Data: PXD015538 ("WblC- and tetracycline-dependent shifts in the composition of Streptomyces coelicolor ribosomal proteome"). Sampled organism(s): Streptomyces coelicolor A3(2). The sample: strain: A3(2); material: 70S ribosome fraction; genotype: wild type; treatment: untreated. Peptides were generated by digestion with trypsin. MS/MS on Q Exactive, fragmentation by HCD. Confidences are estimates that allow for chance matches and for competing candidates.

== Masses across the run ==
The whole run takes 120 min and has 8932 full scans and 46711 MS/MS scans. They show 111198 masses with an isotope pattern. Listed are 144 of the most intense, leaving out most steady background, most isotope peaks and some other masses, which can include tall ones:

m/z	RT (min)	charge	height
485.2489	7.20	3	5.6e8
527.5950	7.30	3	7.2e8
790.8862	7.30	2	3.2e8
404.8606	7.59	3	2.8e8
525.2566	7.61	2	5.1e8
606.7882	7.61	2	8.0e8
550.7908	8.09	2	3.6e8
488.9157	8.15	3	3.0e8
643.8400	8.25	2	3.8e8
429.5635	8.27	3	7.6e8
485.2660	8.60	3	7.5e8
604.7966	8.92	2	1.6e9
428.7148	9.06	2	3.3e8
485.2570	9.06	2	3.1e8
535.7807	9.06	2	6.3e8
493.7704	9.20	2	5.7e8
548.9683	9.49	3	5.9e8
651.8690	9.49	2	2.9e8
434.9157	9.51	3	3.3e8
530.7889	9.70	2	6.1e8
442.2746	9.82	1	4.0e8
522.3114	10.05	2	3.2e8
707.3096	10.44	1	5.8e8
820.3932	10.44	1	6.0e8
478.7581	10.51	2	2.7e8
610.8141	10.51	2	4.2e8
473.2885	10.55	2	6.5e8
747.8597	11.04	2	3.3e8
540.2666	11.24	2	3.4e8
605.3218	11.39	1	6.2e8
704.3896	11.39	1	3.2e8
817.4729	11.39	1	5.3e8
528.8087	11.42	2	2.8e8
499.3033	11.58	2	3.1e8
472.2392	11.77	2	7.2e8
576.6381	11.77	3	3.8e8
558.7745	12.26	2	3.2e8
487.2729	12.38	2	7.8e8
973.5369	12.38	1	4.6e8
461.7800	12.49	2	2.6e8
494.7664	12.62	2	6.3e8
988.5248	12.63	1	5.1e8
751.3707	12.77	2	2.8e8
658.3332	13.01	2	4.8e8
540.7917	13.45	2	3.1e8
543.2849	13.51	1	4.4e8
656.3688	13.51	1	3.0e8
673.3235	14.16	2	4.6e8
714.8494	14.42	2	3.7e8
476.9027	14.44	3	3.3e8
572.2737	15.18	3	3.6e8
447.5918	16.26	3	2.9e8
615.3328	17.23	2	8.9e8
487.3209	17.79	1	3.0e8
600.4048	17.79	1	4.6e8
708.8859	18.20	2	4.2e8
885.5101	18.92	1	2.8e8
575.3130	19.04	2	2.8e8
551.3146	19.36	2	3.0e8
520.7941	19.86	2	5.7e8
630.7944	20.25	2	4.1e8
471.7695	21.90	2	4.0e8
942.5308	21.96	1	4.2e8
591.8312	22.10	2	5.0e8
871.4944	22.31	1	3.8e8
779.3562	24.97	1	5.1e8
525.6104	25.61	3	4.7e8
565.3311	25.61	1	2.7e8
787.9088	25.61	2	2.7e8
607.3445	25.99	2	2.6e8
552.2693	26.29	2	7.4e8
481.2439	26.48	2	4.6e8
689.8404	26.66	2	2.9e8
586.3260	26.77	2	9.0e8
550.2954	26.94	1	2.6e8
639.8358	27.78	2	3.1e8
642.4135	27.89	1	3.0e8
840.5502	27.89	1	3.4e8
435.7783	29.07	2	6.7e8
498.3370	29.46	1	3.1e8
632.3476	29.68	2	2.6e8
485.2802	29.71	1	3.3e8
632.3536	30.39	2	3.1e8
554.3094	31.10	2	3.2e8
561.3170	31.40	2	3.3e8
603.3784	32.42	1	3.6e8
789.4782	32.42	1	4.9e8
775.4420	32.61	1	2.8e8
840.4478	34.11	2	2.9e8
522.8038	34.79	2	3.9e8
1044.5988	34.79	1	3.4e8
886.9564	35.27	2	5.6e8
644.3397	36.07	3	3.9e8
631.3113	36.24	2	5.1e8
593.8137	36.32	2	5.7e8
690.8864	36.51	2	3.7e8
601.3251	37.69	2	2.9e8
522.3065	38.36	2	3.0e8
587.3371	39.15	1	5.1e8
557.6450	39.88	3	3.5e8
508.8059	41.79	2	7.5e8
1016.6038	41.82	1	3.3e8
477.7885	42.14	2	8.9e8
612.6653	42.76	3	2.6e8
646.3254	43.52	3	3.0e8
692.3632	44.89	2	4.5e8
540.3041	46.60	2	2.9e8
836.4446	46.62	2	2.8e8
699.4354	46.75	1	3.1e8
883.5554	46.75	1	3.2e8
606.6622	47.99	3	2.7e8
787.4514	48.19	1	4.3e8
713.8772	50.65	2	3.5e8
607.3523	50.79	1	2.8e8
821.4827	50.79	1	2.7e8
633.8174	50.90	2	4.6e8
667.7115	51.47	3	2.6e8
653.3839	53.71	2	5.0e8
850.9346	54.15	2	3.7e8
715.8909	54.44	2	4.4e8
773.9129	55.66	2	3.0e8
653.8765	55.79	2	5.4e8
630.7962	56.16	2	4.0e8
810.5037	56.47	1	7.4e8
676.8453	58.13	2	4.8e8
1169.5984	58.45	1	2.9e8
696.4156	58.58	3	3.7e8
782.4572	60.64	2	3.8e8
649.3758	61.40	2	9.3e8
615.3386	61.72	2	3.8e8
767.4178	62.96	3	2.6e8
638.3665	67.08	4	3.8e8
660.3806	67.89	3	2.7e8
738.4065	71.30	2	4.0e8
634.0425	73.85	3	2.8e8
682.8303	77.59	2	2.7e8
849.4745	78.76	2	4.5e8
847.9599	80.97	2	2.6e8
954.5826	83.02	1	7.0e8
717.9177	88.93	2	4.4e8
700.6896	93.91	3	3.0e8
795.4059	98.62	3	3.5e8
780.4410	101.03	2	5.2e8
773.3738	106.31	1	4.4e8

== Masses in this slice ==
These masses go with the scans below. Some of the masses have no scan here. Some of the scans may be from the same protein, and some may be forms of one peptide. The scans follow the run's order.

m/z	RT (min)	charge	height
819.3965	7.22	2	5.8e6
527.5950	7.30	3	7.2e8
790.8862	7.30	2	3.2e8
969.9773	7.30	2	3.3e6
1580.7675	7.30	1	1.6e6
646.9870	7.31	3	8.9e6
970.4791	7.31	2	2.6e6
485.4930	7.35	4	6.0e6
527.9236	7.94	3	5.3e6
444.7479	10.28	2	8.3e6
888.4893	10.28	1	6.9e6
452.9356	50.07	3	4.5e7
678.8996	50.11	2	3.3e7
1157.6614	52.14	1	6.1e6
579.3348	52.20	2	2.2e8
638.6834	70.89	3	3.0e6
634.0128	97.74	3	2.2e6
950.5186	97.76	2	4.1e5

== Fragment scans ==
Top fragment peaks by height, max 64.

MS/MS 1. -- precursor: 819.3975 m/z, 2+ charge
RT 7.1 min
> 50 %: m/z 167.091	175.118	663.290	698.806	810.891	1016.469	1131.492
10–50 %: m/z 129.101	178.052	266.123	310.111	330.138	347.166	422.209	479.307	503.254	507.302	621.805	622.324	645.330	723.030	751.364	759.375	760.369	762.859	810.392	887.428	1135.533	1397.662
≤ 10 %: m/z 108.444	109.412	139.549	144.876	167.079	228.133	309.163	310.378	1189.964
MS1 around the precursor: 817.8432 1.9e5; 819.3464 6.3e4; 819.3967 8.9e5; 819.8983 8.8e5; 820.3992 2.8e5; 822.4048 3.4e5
Peptide call: no peptide assigned

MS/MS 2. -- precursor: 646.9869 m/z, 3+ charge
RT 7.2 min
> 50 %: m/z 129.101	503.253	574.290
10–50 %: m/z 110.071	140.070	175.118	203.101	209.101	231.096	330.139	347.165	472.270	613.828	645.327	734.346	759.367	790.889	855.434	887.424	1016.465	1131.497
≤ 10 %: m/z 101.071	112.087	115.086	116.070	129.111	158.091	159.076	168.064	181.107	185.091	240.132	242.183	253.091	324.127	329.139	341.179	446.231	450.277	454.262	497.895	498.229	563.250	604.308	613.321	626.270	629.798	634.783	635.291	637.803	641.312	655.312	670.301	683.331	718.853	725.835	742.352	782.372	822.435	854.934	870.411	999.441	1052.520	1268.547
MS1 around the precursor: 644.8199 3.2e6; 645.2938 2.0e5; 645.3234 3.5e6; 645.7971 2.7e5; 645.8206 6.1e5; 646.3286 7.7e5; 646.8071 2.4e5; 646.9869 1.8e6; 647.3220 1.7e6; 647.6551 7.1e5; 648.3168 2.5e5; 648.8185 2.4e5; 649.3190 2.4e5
Peptide call: TEKLKAHDEQNAAGVGDR, probability 99%
From: Small ribosomal subunit protein uS17 (rpsQ, Q9L0D1)
Peak identities: 175.118: y1 +R | 347.165: y3 +GD | 446.231: y4 +V | 503.253: y5 +G | 574.290: y6 +A | 645.327: y7 +A | 759.367: y8 +N | 887.424: y9 +Q | 1016.465: y10 +E | 1131.497: y11 +D | 1268.547: y12 +H | 634.783: y12(2+) | 670.301: y13(2+) +A | 734.346: y14(2+) +K | 790.889: y15(2+) +L | 854.934: y16(2+) +K | 231.096: b2 +TE | 472.270: b4 +KL | 1052.520: b9 | 683.331: b12(2+) +QNA | 718.853: b13(2+) +A | 158.091: y1-17 | 330.139: y3-17 | 742.352: y8-17 | 870.411: y9-17 | 999.441: y10-17 | 626.270: y12-17(2+) | 725.835: y14-17(2+) | 782.372: y15-17(2+) | 341.179: b3-18 | 454.262: b4-18 | 203.101: a2 | 641.312: prec-17(3+) | 181.107: int. AH-28 | 209.101: int. AH | 242.183: int. KL | 253.091: int. HD | 324.127: int. AHD | 450.277: int. LKAH | 101.071: Q immonium | 110.071: H immonium | 112.087: R-17 immonium | 129.111: R immonium

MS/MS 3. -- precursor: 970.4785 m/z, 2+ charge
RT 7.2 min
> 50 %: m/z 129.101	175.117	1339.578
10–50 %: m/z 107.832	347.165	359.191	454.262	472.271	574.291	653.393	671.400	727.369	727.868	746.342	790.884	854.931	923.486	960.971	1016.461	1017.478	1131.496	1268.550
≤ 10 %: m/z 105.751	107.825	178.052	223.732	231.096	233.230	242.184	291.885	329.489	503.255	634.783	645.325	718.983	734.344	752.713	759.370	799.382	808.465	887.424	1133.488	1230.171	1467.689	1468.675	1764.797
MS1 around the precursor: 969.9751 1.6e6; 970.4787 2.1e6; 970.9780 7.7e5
Peptide call: TEKLKAHDEQNAAGVGDR isolated at M+1, probability 99%
From: Small ribosomal subunit protein uS17 (rpsQ, Q9L0D1)
Peak identities: 175.117: y1 +R | 347.165: y3 +GD | 503.255: y5 +GV | 574.291: y6 +A | 645.325: y7 +A | 759.370: y8 +N | 887.424: y9 +Q | 1016.461: y10 +E | 1131.496: y11 +D | 1268.550: y12 +H | 634.783: y12(2+) | 1339.578: y13 +A | 1467.689: y14 +K | 734.344: y14(2+) | 790.884: y15(2+) +L | 854.931: y16(2+) +K | 231.096: b2 +TE | 359.191: b3 +K | 472.271: b4 +L | 671.400: b6 +KA | 808.465: b7 +H | 923.486: b8 +D | 454.262: b4-18 | 653.393: b6-18 | 960.971: prec-18(2+) | 242.184: int. KL

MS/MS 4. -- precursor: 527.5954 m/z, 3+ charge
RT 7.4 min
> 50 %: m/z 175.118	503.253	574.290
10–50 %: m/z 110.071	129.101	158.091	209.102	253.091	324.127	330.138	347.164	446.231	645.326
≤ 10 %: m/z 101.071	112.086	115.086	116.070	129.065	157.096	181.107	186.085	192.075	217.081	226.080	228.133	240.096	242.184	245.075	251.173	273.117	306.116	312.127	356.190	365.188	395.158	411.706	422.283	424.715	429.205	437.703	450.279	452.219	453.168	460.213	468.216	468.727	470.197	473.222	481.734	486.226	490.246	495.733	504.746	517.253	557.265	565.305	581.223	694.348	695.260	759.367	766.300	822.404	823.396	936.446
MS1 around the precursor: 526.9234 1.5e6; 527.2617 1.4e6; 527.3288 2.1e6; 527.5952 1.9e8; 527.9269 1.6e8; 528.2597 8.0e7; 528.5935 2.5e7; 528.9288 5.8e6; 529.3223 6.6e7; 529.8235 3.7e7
Relative to scan 2, this peptide measures about 358.17 Da lighter. Recurring here: scan 2's y1, y3, y4, y5, y6, y7 and y8. Shifted by that mass: that scan's b9 to 694.348 (b6 here).
Peptide call: LKAHDEQNAAGVGDR, probability 95%
From: Small ribosomal subunit protein uS17 (rpsQ, Q9L0D1)
Peak identities: 175.118: y1 +R | 347.164: y3 +GD | 446.231: y4 +V | 503.253: y5 +G | 574.290: y6 +A | 645.326: y7 +A | 759.367: y8 +N | 242.184: b2 +LK | 450.279: b4 +AH | 565.305: b5 +D | 694.348: b6 +E | 822.404: b7 +Q | 411.706: b7(2+) | 936.446: b8 +N | 468.727: b8(2+) | 158.091: y1-17 | 273.117: y2-17 | 330.138: y3-17 | 429.205: y4-17 | 486.226: y5-17 | 557.265: y6-17 | 460.213: b8-17(2+) | 495.733: b9-17(2+) | 422.283: a4 | 129.065: int. AG | 129.101: int. GV-28 | 157.096: int. GV | 181.107: int. AH-28 | 186.085: int. NA | 209.102: int. AH | 217.081: int. DE-28 | 228.133: int. AGV | 245.075: int. DE | 253.091: int. HD | 324.127: int. AHD | 452.219: int. KAHD | 453.168: int. AHDE | 101.071: Q immonium | 110.071: H immonium | 112.086: R-17 immonium

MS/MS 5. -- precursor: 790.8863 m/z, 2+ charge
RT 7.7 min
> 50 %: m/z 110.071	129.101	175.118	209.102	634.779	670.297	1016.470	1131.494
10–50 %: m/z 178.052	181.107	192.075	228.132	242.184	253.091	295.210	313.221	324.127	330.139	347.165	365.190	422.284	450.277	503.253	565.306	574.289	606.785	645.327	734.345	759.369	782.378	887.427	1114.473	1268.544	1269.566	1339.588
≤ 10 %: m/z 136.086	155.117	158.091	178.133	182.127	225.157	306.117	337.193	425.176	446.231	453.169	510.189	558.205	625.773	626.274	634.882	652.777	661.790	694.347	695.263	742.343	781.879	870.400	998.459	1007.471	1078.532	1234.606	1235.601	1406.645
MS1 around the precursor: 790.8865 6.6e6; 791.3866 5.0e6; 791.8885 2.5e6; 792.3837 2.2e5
Same neutral mass as scan 4, at another charge and at about the same time. Shared peaks include that scan's b6, y1, y3, y4, y5, y6, y7 and y8.
Peptide call: LKAHDEQNAAGVGDR, probability 99%
From: Small ribosomal subunit protein uS17 (rpsQ, Q9L0D1)
Peak identities: 175.118: y1 +R | 347.165: y3 +GD | 446.231: y4 +V | 503.253: y5 +G | 574.289: y6 +A | 645.327: y7 +A | 759.369: y8 +N | 887.427: y9 +Q | 1016.470: y10 +E | 1131.494: y11 +D | 1268.544: y12 +H | 634.779: y12(2+) | 1339.588: y13 +A | 670.297: y13(2+) | 734.345: y14(2+) +K | 242.184: b2 +LK | 313.221: b3 +A | 450.277: b4 +H | 565.306: b5 +D | 694.347: b6 +E | 1234.606: b12 | 1406.645: b14 +GD | 158.091: y1-17 | 330.139: y3-17 | 742.343: y8-17 | 870.400: y9-17 | 998.459: y10-18 | 1114.473: y11-17 | 625.773: y12-18(2+) | 661.790: y13-17(2+) | 225.157: b2-17 | 295.210: b3-18 | 422.284: a4 | 781.879: prec-18(2+) | 782.378: prec-17(2+) | 181.107: int. AH-28 | 209.102: int. AH | 228.132: int. AGV | 253.091: int. HD | 324.127: int. AHD | 337.193: int. KAH | 453.169: int. AHDE | 510.189: int. HDEQ | 110.071: H immonium | 626.274: y12-18(2+)+i | 1235.601: b12+i

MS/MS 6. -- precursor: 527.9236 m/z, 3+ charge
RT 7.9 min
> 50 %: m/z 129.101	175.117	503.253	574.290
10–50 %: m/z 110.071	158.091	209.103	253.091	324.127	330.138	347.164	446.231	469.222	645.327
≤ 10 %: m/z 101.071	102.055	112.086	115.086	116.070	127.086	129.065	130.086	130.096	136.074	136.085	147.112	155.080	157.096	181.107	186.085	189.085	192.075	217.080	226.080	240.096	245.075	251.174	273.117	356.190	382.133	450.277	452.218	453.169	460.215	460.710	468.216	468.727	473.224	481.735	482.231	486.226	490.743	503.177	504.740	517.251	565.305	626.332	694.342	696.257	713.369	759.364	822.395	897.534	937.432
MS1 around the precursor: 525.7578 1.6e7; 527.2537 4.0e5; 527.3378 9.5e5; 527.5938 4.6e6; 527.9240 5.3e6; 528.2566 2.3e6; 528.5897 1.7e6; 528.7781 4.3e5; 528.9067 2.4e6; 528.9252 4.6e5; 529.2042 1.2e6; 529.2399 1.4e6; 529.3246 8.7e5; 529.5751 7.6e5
Relative to scan 4, the neutral mass is about 0.98 Da heavier. Shared peaks include that scan's b6, y1, y3, y4, y5, y6, y7 and y8. Shifted by that mass, divided by the ion's charge: that scan's b8 to 937.432, b8(2+) to 469.222.
Peptide call: LKAHDEQ[Deamidated]NAAGVGDR, probability 60%; alternatively LKAHDEQN[Deamidated]AAGVGDR, probability 35%
From: Small ribosomal subunit protein uS17 (rpsQ, Q9L0D1)
Peak identities (top candidate): 175.117: y1 +R | 347.164: y3 +GD | 446.231: y4 +V | 503.253: y5 +G | 574.290: y6 +A | 645.327: y7 +A | 759.364: y8 +N | 450.277: b4 | 565.305: b5 +D | 694.342: b6 +E | 937.432: b8 +Q[Deamidated]N | 469.222: b8(2+) | 504.740: b9(2+) +A | 158.091: y1-17 | 273.117: y2-17 | 330.138: y3-17 | 486.226: y5-17 | 460.215: b8-18(2+) | 460.710: b8-17(2+) | 101.071: int. AG-28 | 129.065: int. AG | 129.101: int. GV-28 | 157.096: int. GV | 181.107: int. AH-28 | 186.085: int. NA | 209.103: int. AH | 217.080: int. DE-28 | 245.075: int. DE | 253.091: int. HD | 324.127: int. AHD | 382.133: int. HDE | 452.218: int. KAHD | 453.169: int. AHDE | 102.055: E immonium | 110.071: H immonium | 112.086: R-17 immonium

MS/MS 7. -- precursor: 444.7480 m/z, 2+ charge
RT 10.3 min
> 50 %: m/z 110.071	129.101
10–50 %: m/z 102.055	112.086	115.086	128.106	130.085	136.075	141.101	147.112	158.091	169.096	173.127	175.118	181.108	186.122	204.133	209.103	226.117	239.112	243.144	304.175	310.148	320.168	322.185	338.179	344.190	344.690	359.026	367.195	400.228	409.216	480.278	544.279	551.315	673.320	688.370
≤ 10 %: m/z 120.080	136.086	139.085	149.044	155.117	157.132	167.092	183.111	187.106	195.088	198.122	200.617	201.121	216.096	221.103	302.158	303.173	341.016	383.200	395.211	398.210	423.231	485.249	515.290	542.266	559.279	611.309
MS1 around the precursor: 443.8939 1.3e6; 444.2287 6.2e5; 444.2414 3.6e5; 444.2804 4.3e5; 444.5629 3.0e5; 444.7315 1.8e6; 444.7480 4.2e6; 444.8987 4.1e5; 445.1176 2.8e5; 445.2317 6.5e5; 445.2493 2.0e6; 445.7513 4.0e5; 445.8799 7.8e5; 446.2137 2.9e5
Peptide call: VTHALYGK, probability 99%
From: Small ribosomal subunit protein uS17 (rpsQ, Q9L0D1)
Peak identities: 147.112: y1 +K | 204.133: y2 +G | 367.195: y3 +Y | 480.278: y4 +L | 551.315: y5 +A | 688.370: y6 +H | 344.690: y6(2+) | 395.211: y7(2+) +T | 201.121: b2 +VT | 338.179: b3 +H | 409.216: b4 +A | 129.101: y1-18 | 130.085: y1-17 | 186.122: y2-18 | 187.106: y2-17 | 183.111: b2-18 | 320.168: b3-18 | 173.127: a2 | 181.108: int. HA-28 | 209.103: int. HA | 221.103: int. TH-18 | 239.112: int. TH | 310.148: int. THA | 322.185: int. HAL | 423.231: int. THAL | 485.249: int. HALY | 110.071: H immonium | 136.075: Y immonium

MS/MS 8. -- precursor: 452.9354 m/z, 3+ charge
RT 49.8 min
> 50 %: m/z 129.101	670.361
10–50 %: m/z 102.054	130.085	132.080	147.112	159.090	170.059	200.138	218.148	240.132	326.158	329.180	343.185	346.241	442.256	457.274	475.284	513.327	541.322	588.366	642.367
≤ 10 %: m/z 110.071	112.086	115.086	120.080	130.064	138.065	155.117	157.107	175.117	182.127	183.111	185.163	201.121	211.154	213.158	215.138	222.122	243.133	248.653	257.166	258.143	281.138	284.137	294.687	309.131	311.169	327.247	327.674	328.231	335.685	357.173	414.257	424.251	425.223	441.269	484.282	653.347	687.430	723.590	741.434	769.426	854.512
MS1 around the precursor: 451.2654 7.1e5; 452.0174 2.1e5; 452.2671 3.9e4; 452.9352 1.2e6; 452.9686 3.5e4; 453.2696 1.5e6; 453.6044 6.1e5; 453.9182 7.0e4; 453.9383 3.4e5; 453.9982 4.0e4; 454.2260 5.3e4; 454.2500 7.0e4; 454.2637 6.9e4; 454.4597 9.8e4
Peptide call: WRVVEVLEKAK, probability 99%
From: Small ribosomal subunit protein uS17 (rpsQ, Q9L0D1)
Peak identities: 147.112: y1 +K | 218.148: y2 +A | 346.241: y3 +K | 475.284: y4 +E | 588.366: y5 +L | 294.687: y5(2+) | 687.430: y6 +V | 343.185: b2 +WR | 442.256: b3 +V | 541.322: b4 +V | 670.361: b5 +E | 335.685: b5(2+) | 769.426: b6 +V | 129.101: y1-18 | 130.085: y1-17 | 200.138: y2-18 | 201.121: y2-17 | 328.231: y3-18 | 457.274: y4-18 | 326.158: b2-17 | 425.223: b3-17 | 414.257: a3 | 513.327: a4 | 642.367: a5 | 741.434: a6 | 185.163: int. VL-28 | 213.158: int. VL | 215.138: int. LE-28 | 240.132: int. EK-18 | 243.133: int. LE | 258.143: int. EK | 311.169: int. EKA-18 | 329.180: int. EKA | 441.269: int. VEVL | 484.282: int. RVVE | 102.054: E immonium | 112.086: R-17 immonium | 159.090: W immonium

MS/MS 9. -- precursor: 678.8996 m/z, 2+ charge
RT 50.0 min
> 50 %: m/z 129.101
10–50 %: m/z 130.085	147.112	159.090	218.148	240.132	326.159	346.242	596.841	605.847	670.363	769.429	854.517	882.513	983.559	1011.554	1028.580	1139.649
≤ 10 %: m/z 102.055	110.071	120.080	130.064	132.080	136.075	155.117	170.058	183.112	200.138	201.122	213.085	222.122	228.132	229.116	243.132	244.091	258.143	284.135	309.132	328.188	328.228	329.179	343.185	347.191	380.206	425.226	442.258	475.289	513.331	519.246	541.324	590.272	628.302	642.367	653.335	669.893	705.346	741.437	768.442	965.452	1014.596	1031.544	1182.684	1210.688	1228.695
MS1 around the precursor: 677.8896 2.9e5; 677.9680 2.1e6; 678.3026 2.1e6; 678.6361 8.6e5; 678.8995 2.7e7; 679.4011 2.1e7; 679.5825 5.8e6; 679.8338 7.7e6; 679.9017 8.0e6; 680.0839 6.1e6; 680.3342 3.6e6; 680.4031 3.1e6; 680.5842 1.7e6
The same neutral mass as scan 8, at another charge and at about the same time. The peaks in common include scan 8's b3, b4, b5, b6, y1, y2, y3 and y4.
Peptide call: WRVVEVLEKAK, probability 99%
From: Small ribosomal subunit protein uS17 (rpsQ, Q9L0D1)
Peak identities: 147.112: y1 +K | 218.148: y2 +A | 346.242: y3 +K | 475.289: y4 +E | 343.185: b2 +WR | 442.258: b3 +V | 541.324: b4 +V | 670.363: b5 +E | 769.429: b6 +V | 882.513: b7 +L | 1011.554: b8 +E | 1139.649: b9 +K | 1210.688: b10 +A | 605.847: b10(2+) | 129.101: y1-18 | 130.085: y1-17 | 200.138: y2-18 | 201.122: y2-17 | 326.159: b2-17 | 425.226: b3-17 | 653.335: b5-17 | 596.841: b10-18(2+) | 642.367: a5 | 741.437: a6 | 854.517: a7 | 983.559: a8 | 1182.684: a10 | 669.893: prec-18(2+) | 229.116: int. VE | 240.132: int. EK-18 | 243.132: int. LE | 258.143: int. EK | 329.179: int. EKA | 102.055: E immonium | 159.090: W immonium

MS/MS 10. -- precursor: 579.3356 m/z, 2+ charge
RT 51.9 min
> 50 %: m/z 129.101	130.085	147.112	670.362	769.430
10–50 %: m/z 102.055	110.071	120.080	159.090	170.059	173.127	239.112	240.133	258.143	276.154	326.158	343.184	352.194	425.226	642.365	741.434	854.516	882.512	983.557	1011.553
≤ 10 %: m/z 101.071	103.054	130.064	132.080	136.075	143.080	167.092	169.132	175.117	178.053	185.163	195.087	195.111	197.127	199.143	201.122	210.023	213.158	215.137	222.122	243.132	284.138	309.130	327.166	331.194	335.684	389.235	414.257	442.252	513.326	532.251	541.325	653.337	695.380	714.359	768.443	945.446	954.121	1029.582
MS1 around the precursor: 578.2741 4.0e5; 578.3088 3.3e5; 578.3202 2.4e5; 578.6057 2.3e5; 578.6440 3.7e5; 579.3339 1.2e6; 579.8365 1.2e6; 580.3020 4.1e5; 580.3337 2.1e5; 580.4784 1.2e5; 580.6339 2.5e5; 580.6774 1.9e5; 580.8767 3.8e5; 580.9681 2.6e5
Relative to scan 8, this peptide measures about 199.13 Da lighter. The peaks in common include that scan's b2, b3, b4, b5, b5(2+), b6 and y1. Moved by the same mass: that scan's y4 to 276.154 (y2 here), y5 to 389.235 (y3 here).
Peptide call: WRVVEVLEK, probability 99%
From: Small ribosomal subunit protein uS17 (rpsQ, Q9L0D1)
Peak identities: 147.112: y1 +K | 276.154: y2 +E | 389.235: y3 +L | 343.184: b2 +WR | 442.252: b3 +V | 541.325: b4 +V | 670.362: b5 +E | 335.684: b5(2+) | 769.430: b6 +V | 882.512: b7 +L | 1011.553: b8 +E | 129.101: y1-18 | 130.085: y1-17 | 258.143: y2-18 | 326.158: b2-17 | 425.226: b3-17 | 653.337: b5-17 | 414.257: a3 | 513.326: a4 | 642.365: a5 | 741.434: a6 | 854.516: a7 | 983.557: a8 | 185.163: int. VL-28 | 199.143: int. VV | 213.158: int. VL | 215.137: int. LE-28 | 243.132: int. LE | 102.055: E immonium | 159.090: W immonium

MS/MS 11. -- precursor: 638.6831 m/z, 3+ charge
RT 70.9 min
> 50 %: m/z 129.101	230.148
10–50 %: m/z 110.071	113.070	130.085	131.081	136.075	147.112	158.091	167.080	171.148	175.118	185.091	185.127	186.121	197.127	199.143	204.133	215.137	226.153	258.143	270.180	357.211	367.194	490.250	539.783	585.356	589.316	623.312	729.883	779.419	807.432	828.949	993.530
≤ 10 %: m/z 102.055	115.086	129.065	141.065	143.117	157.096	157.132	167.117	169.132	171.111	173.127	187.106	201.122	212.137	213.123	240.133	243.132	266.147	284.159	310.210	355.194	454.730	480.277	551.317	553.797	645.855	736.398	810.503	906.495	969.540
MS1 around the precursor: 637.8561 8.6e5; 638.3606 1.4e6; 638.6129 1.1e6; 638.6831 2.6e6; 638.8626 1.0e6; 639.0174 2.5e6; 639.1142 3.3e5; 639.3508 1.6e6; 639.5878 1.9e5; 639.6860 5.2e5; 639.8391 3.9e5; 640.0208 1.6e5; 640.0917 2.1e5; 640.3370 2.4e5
Against scan 7, this peptide measures about 1025.55 Da heavier. Recurring here: that scan's y1, y2, y3, y4 and y5.
Peptide call: [Carbamidomethyl]-TVVVAVEDRVTHALYGK, probability 70%; alternatively another sequence or form, probability 30%
From: Small ribosomal subunit protein uS17 (rpsQ, Q9L0D1), if the peptide is right
Peak identities: 147.112: y1 +K | 204.133: y2 +G | 367.194: y3 +Y | 480.277: y4 +L | 551.317: y5 +A | 729.883: y13(2+) | 779.419: y14(2+) +V | 828.949: y15(2+) +V | 258.143: b2 +[Carbamidomethyl]-TV | 357.211: b3 +V | 129.101: y1-18 | 130.085: y1-17 | 186.121: y2-18 | 187.106: y2-17 | 240.133: b2-18 | 131.081: a1 | 230.148: a2 | 143.117: int. VA-28 | 157.132: int. AL-28 | 171.111: int. VA | 171.148: int. VV-28 | 173.127: int. VT-28 | 185.127: int. AL | 199.143: int. VV | 201.122: int. VT | 270.180: int. VVA | 102.055: E immonium | 110.071: H immonium | 136.075: Y immonium

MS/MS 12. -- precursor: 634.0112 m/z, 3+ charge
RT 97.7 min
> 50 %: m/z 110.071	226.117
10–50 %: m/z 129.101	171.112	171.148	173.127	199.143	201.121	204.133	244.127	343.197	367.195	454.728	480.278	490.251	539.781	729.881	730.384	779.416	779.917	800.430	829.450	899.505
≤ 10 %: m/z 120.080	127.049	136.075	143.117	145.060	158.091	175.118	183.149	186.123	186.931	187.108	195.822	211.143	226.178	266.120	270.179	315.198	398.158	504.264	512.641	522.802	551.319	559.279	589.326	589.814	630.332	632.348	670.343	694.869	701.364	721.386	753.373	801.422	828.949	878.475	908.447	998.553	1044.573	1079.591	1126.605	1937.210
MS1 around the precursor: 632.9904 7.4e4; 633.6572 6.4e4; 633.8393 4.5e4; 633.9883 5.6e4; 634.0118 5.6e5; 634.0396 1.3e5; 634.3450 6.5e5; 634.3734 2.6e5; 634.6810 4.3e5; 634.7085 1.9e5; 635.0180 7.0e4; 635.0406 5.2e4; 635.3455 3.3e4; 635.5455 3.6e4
Against scan 7, this peptide measures about 1011.53 Da heavier. The peaks in common include that scan's y2, y3, y4 and y5.
Peptide call: [Carbamyl]-TVVVAVEDRVTHALYGK, probability 85%; alternatively another sequence or form, probability 15%
From: Small ribosomal subunit protein uS17 (rpsQ, Q9L0D1)
Peak identities: 204.133: y2 +GK | 367.195: y3 +Y | 480.278: y4 +L | 551.319: y5 +A | 1044.573: y9 | 522.802: y9(2+) | 729.881: y13(2+) | 779.416: y14(2+) +V | 828.949: y15(2+) +V | 878.475: y16(2+) +V | 145.060: b1 +[Carbamyl]-T | 244.127: b2 +V | 343.197: b3 +V | 129.101: y1-18 | 186.123: y2-18 | 187.108: y2-17 | 226.117: b2-18 | 315.198: a3 | 143.117: int. VA-28 | 171.112: int. VA | 171.148: int. VV-28 | 173.127: int. VT-28 | 199.143: int. VV | 201.121: int. VT | 270.179: int. VVA | 110.071: H immonium | 136.075: Y immonium | 730.384: y13(2+)+i | 779.917: y14(2+)+i

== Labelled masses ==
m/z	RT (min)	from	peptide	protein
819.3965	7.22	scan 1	no label	-
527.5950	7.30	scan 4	LKAHDEQNAAGVGDR	rpsQ
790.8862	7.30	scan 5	LKAHDEQNAAGVGDR	rpsQ
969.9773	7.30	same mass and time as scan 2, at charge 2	TEKLKAHDEQNAAGVGDR	rpsQ
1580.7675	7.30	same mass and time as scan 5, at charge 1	LKAHDEQNAAGVGDR	rpsQ
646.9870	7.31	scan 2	TEKLKAHDEQNAAGVGDR	rpsQ
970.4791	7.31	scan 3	TEKLKAHDEQNAAGVGDR isolated at M+1	rpsQ
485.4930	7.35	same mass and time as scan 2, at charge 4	TEKLKAHDEQNAAGVGDR	rpsQ
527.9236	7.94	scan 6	LKAHDEQ[Deamidated]NAAGVGDR (site uncertain)	rpsQ
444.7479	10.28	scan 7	VTHALYGK	rpsQ
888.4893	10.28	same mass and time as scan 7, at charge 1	VTHALYGK	rpsQ
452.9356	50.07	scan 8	WRVVEVLEKAK	rpsQ
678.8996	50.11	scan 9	WRVVEVLEKAK	rpsQ
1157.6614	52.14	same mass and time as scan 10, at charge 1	WRVVEVLEK	rpsQ
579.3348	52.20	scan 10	WRVVEVLEK	rpsQ
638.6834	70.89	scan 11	[Carbamidomethyl]-TVVVAVEDRVTHALYGK (uncertain)	rpsQ, if the peptide is right
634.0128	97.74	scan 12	[Carbamyl]-TVVVAVEDRVTHALYGK	rpsQ
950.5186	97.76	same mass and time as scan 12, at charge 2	[Carbamyl]-TVVVAVEDRVTHALYGK	rpsQ

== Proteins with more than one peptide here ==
- Scans 2, 3, 4, 5, 6, 7, 8, 9, 10 and 12: 6 peptides of Small ribosomal subunit protein uS17 (rpsQ, Q9L0D1). These scans cover residues 32-48, 53-70 and 85-95 of its 95 residues. Scan 11 may belong here too.